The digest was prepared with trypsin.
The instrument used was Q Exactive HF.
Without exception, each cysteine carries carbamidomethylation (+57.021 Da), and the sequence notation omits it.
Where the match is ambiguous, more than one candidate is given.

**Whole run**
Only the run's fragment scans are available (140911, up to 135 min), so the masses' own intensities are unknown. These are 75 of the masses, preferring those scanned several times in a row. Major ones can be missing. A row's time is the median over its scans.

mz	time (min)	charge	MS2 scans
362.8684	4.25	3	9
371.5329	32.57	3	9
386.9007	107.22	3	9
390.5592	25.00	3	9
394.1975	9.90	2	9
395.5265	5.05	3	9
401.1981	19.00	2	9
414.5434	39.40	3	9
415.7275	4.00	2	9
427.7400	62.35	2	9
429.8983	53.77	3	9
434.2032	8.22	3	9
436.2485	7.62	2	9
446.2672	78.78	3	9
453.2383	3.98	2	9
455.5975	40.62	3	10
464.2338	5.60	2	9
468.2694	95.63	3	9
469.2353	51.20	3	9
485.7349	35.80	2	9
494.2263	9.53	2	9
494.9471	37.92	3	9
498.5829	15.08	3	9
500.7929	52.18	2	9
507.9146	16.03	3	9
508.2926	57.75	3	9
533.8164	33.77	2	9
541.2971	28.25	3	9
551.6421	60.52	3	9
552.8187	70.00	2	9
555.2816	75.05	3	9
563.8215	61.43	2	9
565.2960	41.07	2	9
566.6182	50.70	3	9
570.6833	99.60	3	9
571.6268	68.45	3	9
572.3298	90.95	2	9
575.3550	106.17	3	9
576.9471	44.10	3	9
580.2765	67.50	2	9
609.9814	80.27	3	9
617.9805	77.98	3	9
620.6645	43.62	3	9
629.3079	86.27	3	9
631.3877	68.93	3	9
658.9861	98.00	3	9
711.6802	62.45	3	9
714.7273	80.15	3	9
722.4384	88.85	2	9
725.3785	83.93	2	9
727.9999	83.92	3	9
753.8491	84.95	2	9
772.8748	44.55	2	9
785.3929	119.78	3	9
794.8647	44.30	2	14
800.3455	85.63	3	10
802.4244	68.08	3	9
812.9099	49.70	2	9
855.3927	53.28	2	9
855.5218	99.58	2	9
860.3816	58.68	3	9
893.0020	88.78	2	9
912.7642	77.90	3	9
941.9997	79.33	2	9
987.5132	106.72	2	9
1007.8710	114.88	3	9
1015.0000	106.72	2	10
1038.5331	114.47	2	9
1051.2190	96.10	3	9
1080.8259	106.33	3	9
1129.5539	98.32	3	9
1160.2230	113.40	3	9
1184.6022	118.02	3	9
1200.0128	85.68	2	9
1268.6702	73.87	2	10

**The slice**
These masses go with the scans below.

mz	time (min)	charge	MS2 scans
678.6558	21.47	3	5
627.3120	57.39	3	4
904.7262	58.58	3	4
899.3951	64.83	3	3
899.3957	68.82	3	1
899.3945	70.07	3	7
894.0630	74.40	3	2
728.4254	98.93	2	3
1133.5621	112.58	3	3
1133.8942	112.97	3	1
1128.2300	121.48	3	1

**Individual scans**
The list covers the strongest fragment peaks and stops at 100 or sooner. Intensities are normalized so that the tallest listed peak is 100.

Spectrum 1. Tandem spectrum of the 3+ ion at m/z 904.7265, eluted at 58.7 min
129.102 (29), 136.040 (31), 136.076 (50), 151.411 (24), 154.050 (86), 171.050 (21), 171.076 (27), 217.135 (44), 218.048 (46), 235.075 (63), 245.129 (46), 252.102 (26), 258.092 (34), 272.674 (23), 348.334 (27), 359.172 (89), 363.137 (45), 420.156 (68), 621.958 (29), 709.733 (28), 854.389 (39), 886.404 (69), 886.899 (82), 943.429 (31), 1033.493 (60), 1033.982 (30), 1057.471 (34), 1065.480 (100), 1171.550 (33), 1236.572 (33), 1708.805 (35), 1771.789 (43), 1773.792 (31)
First choice: SM(+15.99)QGYPFNPCLTEAQYKEM(+15.99)EEK
Assignment confidence: 0.90
Fragment matches:
129.102  y1-H2O
136.076  immonium Y
171.076  b2-CH4SO
235.075  b2
359.172  int(PFN)
363.137  b3
420.156  b4
886.404  y14^2
886.899  y14^2 isotope
943.429  y15^2
1065.480  y17^2
1171.550  y9
1771.789  y14

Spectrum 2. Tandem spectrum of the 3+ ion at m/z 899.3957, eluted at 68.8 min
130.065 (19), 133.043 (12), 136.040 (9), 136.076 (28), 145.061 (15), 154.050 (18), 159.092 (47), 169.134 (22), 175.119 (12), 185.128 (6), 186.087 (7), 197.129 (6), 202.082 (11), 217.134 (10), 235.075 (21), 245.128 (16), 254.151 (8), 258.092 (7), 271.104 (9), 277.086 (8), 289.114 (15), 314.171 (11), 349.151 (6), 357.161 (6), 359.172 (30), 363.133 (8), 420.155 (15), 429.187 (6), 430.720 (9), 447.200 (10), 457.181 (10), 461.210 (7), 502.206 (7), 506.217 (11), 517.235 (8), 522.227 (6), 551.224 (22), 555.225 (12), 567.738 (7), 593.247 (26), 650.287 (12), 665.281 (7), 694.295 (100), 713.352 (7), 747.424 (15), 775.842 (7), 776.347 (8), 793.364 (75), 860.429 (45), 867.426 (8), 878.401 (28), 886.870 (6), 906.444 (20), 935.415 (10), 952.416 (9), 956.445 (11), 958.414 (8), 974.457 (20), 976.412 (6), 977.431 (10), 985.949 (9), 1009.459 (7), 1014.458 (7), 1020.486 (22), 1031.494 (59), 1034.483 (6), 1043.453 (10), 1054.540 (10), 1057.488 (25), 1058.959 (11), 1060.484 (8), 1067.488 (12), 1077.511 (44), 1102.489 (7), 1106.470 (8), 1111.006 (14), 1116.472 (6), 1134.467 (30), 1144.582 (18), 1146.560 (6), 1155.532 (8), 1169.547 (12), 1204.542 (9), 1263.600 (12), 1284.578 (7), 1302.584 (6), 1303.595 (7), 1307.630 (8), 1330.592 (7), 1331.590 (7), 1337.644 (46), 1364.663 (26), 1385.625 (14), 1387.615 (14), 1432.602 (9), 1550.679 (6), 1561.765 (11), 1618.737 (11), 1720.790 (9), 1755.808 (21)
Relative to scan 1, the neutral mass is about 15.99 Da lighter. Recurring here: that scan's b2, b3 and b4. Moved by the same mass, divided by the ion's charge: that scan's y9 to 1155.532, y14 to 1755.808, y14^2 to 878.401, y15^2 to 935.415, y17^2 to 1057.488.
First choice: SM(+15.99)QGYPFNPCLTEAQYKEMEEK
Assignment confidence: 0.99
Fragment matches:
133.043  immonium C(cam)
136.076  immonium Y
235.075  b2
363.133  b3
420.155  b4
665.281  y5
776.347  y6-NH3
878.401  y14^2
935.415  y15^2
956.445  y7
1057.488  y17^2
1134.467  b10-CH4SO
1155.532  y9
1284.578  y10
1385.625  y11
1755.808  y14

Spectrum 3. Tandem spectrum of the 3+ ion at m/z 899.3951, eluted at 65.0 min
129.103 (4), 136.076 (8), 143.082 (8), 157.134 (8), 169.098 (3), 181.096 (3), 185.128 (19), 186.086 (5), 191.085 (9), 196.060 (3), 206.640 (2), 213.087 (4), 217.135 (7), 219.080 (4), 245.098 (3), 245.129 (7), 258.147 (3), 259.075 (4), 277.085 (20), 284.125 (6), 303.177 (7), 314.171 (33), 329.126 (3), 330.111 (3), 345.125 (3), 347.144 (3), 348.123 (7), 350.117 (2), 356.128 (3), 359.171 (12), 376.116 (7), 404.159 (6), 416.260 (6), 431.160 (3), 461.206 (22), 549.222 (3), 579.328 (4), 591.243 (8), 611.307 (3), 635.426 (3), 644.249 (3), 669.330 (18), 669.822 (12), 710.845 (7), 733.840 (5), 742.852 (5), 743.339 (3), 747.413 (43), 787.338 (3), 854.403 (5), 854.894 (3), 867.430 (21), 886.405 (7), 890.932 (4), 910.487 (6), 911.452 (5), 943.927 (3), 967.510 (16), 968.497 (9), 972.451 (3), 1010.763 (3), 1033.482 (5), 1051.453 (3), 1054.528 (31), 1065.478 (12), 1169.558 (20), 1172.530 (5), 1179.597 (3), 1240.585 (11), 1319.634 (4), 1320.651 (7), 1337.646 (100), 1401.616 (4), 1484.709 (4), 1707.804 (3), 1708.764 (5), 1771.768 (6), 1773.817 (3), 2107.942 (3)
Against scan 1, the neutral mass is about 15.99 Da lighter. Recurring here: scan 1's y14, y14^2 and y17^2. Shifted by that mass: scan 1's b2 to 219.080, b3 to 347.144, b4 to 404.159.
First choice: SMQGYPFNPCLTEAQYKEM(+15.99)EEK
Assignment confidence: 0.90
Fragment matches:
129.103  y1-H2O
136.076  immonium Y
191.085  a2
219.080  b2
258.147  y2-H2O
329.126  b3-H2O
330.111  b3-NH3
347.144  b3
404.159  b4
549.222  b5-H2O
854.403  y14-CH4SO^2
886.405  y14^2
972.451  y7
1033.482  y17-CH4SO^2
1065.478  y17^2
1401.616  y11
1771.768  y14
Another precursor seems to contribute: LAEM(+15.99)PADSGYPAYLGAR, 2+, precursor 899.43. Ions: b2 185.128, y3 303.177, b3 314.171, y4 416.260, b4 461.206, y5 579.328, y7 747.413, y10 1054.528, y11 1169.558, y13 1337.646

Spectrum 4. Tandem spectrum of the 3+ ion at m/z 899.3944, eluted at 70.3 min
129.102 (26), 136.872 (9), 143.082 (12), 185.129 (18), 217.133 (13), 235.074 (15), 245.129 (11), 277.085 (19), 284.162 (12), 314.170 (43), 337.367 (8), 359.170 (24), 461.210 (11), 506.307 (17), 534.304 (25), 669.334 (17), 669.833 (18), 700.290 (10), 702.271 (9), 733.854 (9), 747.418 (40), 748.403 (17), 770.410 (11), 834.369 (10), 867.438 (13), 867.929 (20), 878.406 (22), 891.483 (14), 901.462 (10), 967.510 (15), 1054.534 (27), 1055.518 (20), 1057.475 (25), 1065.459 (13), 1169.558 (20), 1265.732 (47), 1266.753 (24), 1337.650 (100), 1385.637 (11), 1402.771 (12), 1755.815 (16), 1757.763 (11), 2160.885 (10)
Same precursor as scan 2. Shared peaks include that scan's b2, y11, y14, y14^2 and y17^2.
First choice: SM(+15.99)QGYPFNPCLTEAQYKEMEEK
Assignment confidence: 0.60
Fragment matches:
129.102  y1-H2O
235.074  b2
878.406  y14^2
1057.475  y17^2
1385.637  y11
1755.815  y14
Another precursor seems to contribute: LAEM(+15.99)PADSGYPAYLGAR, 2+, precursor 899.43. Ions: b2 185.129, b4 461.210, y7 747.418, y9 967.510, y10 1054.534, y13 1337.650

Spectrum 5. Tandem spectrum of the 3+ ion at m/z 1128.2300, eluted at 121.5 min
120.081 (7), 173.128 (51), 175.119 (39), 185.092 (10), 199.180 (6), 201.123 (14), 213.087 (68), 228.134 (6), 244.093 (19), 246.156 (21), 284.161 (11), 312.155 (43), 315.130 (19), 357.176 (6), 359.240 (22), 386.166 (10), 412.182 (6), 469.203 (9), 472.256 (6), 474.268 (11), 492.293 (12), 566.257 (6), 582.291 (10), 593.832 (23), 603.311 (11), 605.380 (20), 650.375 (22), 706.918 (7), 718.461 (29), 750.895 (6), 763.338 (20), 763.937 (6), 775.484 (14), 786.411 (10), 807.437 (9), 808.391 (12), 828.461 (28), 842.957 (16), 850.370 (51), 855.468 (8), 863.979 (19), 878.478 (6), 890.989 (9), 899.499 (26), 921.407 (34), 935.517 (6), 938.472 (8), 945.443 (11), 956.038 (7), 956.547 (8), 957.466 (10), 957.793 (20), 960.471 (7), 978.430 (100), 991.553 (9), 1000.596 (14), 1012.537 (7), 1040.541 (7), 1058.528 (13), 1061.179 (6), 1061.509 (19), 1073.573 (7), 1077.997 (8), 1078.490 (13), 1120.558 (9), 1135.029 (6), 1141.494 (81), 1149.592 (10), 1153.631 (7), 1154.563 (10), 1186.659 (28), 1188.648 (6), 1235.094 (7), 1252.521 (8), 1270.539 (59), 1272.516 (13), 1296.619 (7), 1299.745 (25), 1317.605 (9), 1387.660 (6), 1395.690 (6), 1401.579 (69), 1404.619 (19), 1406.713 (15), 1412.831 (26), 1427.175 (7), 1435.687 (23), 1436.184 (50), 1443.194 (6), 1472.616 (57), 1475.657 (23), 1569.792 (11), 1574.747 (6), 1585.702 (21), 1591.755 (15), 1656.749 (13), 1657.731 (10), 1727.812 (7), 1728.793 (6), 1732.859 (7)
First choice: LLGAHIIGPGAGELINEAALAMEYGASCEDIAR
Assignment confidence: 0.99
Fragment matches:
175.119  y1
199.180  a2
228.134  int(IN)
244.093  int(NE)
246.156  y2
315.130  int(NEA)
357.176  int(INE)
359.240  y3
386.166  int(NEAA)
412.182  int(PGAGE)
474.268  y4
492.293  b5
593.832  b13^2
603.311  y5
605.380  b6
650.375  b14^2
706.918  b15^2
718.461  b7
763.338  y6
763.937  b16^2
775.484  b8
828.461  b17^2
850.370  y7
855.468  b18-NH3^2
863.979  b18^2
890.989  b19-NH3^2
899.499  b19^2
921.407  y8
956.038  b20^2
956.547  b20^2 isotope
978.430  y9
991.553  b21^2
1000.596  b11
1141.494  y10
1186.659  b13
1252.521  y11-H2O
1270.539  y11
1299.745  b14
1401.579  y12
1412.831  b15
1472.616  y13
1585.702  y14
1656.749  y15

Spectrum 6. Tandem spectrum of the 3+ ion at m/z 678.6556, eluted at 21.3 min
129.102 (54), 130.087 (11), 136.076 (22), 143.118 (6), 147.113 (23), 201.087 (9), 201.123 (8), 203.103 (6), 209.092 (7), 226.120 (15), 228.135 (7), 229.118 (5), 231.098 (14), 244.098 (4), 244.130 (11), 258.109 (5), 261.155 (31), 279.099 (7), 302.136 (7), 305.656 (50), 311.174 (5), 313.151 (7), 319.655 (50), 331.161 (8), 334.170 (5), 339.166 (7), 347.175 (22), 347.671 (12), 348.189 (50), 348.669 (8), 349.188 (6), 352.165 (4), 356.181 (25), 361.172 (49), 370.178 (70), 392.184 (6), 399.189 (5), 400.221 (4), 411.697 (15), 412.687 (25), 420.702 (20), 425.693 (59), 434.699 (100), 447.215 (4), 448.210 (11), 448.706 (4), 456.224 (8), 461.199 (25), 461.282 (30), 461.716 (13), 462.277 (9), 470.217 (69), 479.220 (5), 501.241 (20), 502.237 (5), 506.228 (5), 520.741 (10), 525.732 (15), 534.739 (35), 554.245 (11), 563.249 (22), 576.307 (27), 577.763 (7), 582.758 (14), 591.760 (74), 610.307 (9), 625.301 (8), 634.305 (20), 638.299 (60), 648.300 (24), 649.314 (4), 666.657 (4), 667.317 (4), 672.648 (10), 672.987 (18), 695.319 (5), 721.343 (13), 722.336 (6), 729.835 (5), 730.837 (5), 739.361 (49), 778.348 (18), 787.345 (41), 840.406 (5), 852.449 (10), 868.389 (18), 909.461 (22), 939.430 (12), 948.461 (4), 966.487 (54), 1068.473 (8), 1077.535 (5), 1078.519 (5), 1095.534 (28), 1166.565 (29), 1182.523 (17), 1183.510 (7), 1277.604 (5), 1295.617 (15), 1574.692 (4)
First choice: unknown

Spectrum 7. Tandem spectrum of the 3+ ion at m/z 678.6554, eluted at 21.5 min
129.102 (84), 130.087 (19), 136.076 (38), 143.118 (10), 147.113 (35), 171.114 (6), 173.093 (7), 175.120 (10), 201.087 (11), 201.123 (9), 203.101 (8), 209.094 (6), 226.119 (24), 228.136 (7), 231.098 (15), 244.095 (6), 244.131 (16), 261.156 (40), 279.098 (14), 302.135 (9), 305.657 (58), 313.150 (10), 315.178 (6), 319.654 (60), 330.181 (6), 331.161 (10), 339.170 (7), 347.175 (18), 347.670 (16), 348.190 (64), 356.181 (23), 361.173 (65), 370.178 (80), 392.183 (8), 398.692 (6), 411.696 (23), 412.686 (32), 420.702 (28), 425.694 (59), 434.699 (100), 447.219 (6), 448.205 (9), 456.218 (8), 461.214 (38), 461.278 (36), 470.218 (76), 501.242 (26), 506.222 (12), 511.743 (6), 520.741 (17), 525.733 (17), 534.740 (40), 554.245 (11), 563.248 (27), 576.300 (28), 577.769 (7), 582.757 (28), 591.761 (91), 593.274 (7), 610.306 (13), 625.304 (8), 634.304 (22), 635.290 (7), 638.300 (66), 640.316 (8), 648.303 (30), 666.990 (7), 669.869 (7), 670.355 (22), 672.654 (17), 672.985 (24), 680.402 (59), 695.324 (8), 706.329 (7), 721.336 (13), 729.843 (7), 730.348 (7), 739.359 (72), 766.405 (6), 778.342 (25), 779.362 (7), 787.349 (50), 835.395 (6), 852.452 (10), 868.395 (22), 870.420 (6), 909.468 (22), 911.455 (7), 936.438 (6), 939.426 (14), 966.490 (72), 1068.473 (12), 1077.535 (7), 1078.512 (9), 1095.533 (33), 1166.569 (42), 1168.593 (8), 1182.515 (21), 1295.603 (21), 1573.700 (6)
First choice: unidentified

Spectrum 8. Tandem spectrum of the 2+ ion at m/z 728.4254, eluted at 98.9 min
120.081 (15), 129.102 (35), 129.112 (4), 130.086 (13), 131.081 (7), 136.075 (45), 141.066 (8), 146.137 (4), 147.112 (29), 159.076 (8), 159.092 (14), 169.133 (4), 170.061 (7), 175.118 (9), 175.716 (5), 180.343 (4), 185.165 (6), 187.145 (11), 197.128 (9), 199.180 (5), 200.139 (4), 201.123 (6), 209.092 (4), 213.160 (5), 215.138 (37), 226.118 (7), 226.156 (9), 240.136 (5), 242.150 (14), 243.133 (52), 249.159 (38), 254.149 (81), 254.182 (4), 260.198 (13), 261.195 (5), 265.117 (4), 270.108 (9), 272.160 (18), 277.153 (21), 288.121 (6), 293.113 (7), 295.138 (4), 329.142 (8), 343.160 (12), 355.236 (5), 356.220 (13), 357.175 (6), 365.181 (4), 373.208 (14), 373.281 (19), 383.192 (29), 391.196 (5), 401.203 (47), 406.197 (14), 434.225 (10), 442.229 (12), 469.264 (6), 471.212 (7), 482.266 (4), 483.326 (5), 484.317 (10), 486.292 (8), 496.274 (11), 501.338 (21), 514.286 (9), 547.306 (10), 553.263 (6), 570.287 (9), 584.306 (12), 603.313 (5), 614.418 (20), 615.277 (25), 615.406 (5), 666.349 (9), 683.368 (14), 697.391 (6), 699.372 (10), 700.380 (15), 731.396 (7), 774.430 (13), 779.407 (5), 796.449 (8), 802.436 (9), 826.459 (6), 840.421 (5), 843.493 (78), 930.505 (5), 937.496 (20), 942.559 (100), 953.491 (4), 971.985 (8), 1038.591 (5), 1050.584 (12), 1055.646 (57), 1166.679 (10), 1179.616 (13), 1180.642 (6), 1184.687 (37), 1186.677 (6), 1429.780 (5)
First choice: GTIEIVNDIQLLK
Assignment confidence: 0.99
Fragment matches:
129.102  y1-H2O
130.086  y1-NH3
131.081  a2
141.066  b2-H2O
147.112  y1
159.076  b2
185.165  int(IV-CO)
187.145  int(TI-CO)
197.128  int(TI-H2O)
213.160  int(IV)
215.138  int(TI)
242.150  int(IQ)
243.133  int(IE)
254.149  b3-H2O
260.198  y2
272.160  b3
329.142  int(VND)
343.160  int(NDI)
355.236  int(IQL)
356.220  y6-H2O^2
357.175  int(DIQ)
373.208  a4
373.281  y3
383.192  b4-H2O
401.203  b4
442.229  int(IVND)
483.326  y4-H2O
484.317  y4-NH3
486.292  a5
496.274  b5-H2O
501.338  y4
514.286  b5
614.418  y5
826.459  y7-NH3
843.493  y7
937.496  b9-H2O
942.559  y8
1055.646  y9
1166.679  y10-H2O
1179.616  b11-NH3
1184.687  y10
Another precursor seems to contribute: LYELYNIITDAK, 2+, precursor 728.39. Ions: b2 277.153, b3 406.197, y4 434.225, y5 547.306, y7 774.430, y9 1050.584

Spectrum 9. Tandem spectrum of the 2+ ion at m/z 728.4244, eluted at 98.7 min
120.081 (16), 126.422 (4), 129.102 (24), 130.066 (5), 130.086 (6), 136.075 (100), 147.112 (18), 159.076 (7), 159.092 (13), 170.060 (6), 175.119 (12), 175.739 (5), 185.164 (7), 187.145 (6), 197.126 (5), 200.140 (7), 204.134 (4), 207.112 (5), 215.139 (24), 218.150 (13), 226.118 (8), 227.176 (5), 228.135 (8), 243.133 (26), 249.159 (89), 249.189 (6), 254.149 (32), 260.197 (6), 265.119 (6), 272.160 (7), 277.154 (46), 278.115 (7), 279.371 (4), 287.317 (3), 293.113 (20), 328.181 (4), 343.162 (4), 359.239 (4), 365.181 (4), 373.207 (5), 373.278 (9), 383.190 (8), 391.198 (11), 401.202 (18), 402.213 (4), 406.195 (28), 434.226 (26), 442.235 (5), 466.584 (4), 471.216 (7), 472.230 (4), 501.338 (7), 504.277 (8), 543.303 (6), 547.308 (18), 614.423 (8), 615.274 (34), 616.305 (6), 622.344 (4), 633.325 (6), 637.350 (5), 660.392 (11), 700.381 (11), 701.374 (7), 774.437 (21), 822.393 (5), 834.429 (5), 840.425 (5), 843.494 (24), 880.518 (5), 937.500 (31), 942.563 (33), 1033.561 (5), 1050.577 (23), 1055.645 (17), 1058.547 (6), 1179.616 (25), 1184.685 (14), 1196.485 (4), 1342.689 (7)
The same precursor as scan 8 and at about the same time. The peaks in common include that scan's y2, y3, y4, y5, y7, y8, y9 and y10.
First choice: GTIEIVNDIQLLK
Assignment confidence: 0.99
Fragment matches:
129.102  y1-H2O
130.086  y1-NH3
147.112  y1
159.076  b2
254.149  b3-H2O
260.197  y2
272.160  b3
343.162  int(NDI)
373.207  a4
373.278  y3
383.190  b4-H2O
401.202  b4
471.216  int(NDIQ)
501.338  y4
614.423  y5
843.494  y7
937.500  b9-H2O
942.563  y8
1055.645  y9
1179.616  b11-NH3
1184.685  y10
Another precursor seems to contribute: LYELYNIITDAK, 2+, precursor 728.39. Ions: y2 218.150, b2 277.154, b3 406.195, y4 434.226, y5 547.308, y6 660.392, y7 774.437, y9 1050.577, y11 1342.689

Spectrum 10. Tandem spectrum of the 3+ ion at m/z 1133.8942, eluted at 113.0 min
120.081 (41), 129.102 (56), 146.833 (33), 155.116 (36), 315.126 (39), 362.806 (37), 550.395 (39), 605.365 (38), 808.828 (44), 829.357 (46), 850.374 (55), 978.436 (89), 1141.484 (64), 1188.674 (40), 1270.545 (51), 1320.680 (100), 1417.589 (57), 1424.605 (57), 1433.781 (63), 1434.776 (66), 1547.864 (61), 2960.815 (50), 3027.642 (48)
First choice: LLGAHIIGPGAGELINEAALAM(+15.99)EYGASCEDIAR with an M+1 precursor
Assignment confidence: 0.45
Competing matches: LLGAHIIGP(+15.99)GAGELINEAALAMEYGASCEDIAR with an M+1 precursor - 0.10; LLGAHIIGPGAGELIN(+0.98)EAALAM(+15.99)EYGASCEDIAR - 0.05
Fragment matches, taking the likeliest candidate:
605.365  b6
850.374  y7
978.436  y9
1141.484  y10
1270.545  y11
1417.589  y12

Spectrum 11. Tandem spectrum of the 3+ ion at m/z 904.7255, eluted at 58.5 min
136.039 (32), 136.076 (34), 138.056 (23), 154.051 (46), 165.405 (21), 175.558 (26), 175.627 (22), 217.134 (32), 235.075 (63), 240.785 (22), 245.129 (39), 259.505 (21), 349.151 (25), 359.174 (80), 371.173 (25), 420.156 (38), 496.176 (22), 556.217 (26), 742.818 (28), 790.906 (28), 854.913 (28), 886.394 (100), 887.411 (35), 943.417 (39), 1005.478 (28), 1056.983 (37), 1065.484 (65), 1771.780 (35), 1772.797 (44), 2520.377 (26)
The same precursor as scan 1 and at about the same time. Recurring here: scan 1's b2, b4, y14, y14^2, y15^2 and y17^2.
First choice: SM(+15.99)QGYPFNPCLTEAQYKEM(+15.99)EEK
Assignment confidence: 0.60
Fragment matches:
136.076  immonium Y
235.075  b2
349.151  int(QGY)
359.174  int(PFN)
371.173  int(PCL)
420.156  b4
886.394  y14^2
943.417  y15^2
1056.983  y17-NH3^2
1065.484  y17^2
1771.780  y14
1772.797  y14 isotope

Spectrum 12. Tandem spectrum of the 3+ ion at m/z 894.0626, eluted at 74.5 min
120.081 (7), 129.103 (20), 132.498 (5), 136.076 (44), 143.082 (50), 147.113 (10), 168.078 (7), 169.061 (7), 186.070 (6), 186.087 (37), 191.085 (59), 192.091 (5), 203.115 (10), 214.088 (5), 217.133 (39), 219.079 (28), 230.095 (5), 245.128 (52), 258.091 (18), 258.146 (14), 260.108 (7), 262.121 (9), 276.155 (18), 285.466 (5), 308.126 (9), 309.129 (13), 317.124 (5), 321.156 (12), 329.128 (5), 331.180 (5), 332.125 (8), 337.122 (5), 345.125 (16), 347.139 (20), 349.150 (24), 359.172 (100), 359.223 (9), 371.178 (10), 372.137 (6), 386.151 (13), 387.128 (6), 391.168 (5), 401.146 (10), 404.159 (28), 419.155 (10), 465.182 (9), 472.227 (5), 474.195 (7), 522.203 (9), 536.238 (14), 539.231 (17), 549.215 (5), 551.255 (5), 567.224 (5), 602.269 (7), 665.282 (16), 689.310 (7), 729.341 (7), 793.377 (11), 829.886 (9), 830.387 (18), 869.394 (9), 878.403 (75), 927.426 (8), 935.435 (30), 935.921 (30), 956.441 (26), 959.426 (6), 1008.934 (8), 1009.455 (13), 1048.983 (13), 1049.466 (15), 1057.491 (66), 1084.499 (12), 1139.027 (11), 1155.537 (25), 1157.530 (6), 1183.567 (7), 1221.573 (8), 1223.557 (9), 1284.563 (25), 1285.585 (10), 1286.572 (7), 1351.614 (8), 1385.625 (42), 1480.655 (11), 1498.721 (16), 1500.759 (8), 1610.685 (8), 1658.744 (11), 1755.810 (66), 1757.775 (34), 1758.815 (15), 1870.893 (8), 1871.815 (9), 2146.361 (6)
Against scan 3, the neutral mass is about 16.00 Da lighter. Recurring here: scan 3's b2, b3 and b4. Shifted by that mass, divided by the ion's charge: that scan's y7 to 956.441, y11 to 1385.625, y14^2 to 878.403, y17^2 to 1057.491.
First choice: SMQGYPFNPCLTEAQYKEMEEK
Assignment confidence: 0.99
Fragment matches:
120.081  immonium F
129.103  y1-H2O
136.076  immonium Y
147.113  y1
186.087  int(QG)
191.085  a2
217.133  int(PF-CO)
219.079  b2
230.095  int(PC-CO)
245.128  int(PF)
258.091  int(PC)
258.146  y2-H2O
260.108  y4-NH3^2
262.121  int(FN)
276.155  y2
329.128  b3-H2O
347.139  b3
349.150  int(QGY)
359.172  int(PFN)
371.178  int(PCL)
386.151  b4-H2O
387.128  b4-NH3
404.159  b4
536.238  y4
539.231  a5
549.215  b5-H2O
567.224  b5
665.282  y5
729.341  int(PFNPCL)
793.377  y6
829.886  y13^2
869.394  y14-H2O^2
878.403  y14^2
935.435  y15^2
956.441  y7
1048.983  y17-NH3^2
1057.491  y17^2
1084.499  y8
1139.027  y18^2
1155.537  y9
1284.563  y10
1385.625  y11
1498.721  y12
1658.744  y13
1755.810  y14

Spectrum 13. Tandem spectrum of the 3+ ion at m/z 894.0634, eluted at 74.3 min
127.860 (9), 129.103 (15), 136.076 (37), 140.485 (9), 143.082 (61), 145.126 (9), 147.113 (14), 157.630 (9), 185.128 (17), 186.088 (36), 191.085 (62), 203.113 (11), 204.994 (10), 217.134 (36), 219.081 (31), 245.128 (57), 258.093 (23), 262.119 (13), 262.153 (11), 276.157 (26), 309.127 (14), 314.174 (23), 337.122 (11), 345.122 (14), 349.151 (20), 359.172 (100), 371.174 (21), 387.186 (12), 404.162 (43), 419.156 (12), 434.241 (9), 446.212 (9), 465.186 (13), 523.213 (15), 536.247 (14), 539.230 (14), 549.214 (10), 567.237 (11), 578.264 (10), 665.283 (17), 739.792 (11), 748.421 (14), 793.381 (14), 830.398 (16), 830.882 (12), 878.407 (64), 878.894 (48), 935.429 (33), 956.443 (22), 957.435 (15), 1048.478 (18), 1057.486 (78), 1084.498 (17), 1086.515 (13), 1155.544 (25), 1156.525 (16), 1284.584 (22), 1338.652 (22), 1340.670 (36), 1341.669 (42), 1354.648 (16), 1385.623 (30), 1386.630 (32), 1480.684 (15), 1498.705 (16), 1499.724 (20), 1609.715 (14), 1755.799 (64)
The same precursor as scan 12 and at about the same time. Shared peaks include that scan's y9, y10, y11, y12, y14, y14^2, y15^2 and y17^2.
First choice: SMQGYPFNPCLTEAQYKEMEEK
Assignment confidence: 0.99
Fragment matches:
129.103  y1-H2O
136.076  immonium Y
147.113  y1
186.088  int(QG)
191.085  a2
217.134  int(PF-CO)
219.081  b2
245.128  int(PF)
258.093  int(PC)
262.119  int(FN)
276.157  y2
349.151  int(QGY)
359.172  int(PFN)
371.174  int(PCL)
387.186  y3-H2O
404.162  b4
536.247  y4
549.214  b5-H2O
578.264  y9^2
665.283  y5
793.381  y6
878.407  y14^2
935.429  y15^2
956.443  y7
1048.478  y17-H2O^2
1057.486  y17^2
1084.498  y8
1155.544  y9
1284.584  y10
1385.623  y11
1386.630  y11 isotope
1480.684  y12-H2O
1498.705  y12
1755.799  y14

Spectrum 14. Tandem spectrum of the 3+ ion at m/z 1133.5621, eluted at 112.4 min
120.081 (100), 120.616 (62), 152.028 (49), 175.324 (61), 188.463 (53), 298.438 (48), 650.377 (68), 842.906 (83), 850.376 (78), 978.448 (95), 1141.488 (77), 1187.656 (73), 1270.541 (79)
Relative to scan 5, this peptide measures about 16.00 Da heavier. Shared peaks include that scan's b14^2, y7, y10 and y11.
First choice: LLGAHIIGPGAGELINEAALAM(+15.99)EYGASCEDIAR
Assignment confidence: 0.60
Fragment matches:
650.377  b14^2
850.376  y7
1141.488  y10
1270.541  y11

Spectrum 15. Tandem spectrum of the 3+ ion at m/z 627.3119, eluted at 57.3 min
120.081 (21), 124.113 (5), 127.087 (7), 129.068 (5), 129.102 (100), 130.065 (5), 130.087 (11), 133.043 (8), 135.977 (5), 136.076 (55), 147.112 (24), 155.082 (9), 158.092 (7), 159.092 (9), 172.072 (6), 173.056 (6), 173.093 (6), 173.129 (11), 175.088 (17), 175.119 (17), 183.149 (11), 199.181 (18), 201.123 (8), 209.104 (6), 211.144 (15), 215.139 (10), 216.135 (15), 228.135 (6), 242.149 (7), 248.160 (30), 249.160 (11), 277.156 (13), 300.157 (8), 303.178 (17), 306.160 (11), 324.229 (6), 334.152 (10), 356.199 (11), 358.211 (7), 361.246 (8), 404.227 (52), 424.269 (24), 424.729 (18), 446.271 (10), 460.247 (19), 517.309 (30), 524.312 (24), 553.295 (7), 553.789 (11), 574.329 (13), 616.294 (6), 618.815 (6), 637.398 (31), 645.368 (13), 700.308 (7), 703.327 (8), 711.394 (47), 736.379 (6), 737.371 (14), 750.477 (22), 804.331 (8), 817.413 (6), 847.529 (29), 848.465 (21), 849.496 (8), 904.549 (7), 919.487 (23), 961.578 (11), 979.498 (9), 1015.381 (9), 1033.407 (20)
First choice: NLLQEIHADVVDECPK
Assignment confidence: 0.25
Fragment matches:
130.087  y1-NH3
147.112  y1
424.729  b7^2
460.247  b8^2
711.394  b6
919.487  b8

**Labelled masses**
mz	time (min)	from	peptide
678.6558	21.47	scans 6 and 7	no label
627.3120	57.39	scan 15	NLLQEIHADVVDECPK (only a guess)
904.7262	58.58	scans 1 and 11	SM(+15.99)QGYPFNPCLTEAQYKEM(+15.99)EEK
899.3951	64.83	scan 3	SMQGYPFNPCLTEAQYKEM(+15.99)EEK
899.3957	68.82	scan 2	SM(+15.99)QGYPFNPCLTEAQYKEMEEK
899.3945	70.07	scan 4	SM(+15.99)QGYPFNPCLTEAQYKEMEEK (uncertain)
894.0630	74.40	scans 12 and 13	SMQGYPFNPCLTEAQYKEMEEK
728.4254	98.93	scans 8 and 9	GTIEIVNDIQLLK
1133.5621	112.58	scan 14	LLGAHIIGPGAGELINEAALAM(+15.99)EYGASCEDIAR (uncertain)
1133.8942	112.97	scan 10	LLGAHIIGPGAGELINEAALAM(+15.99)EYGASCEDIAR with an M+1 precursor (only a guess)
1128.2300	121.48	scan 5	LLGAHIIGPGAGELINEAALAMEYGASCEDIAR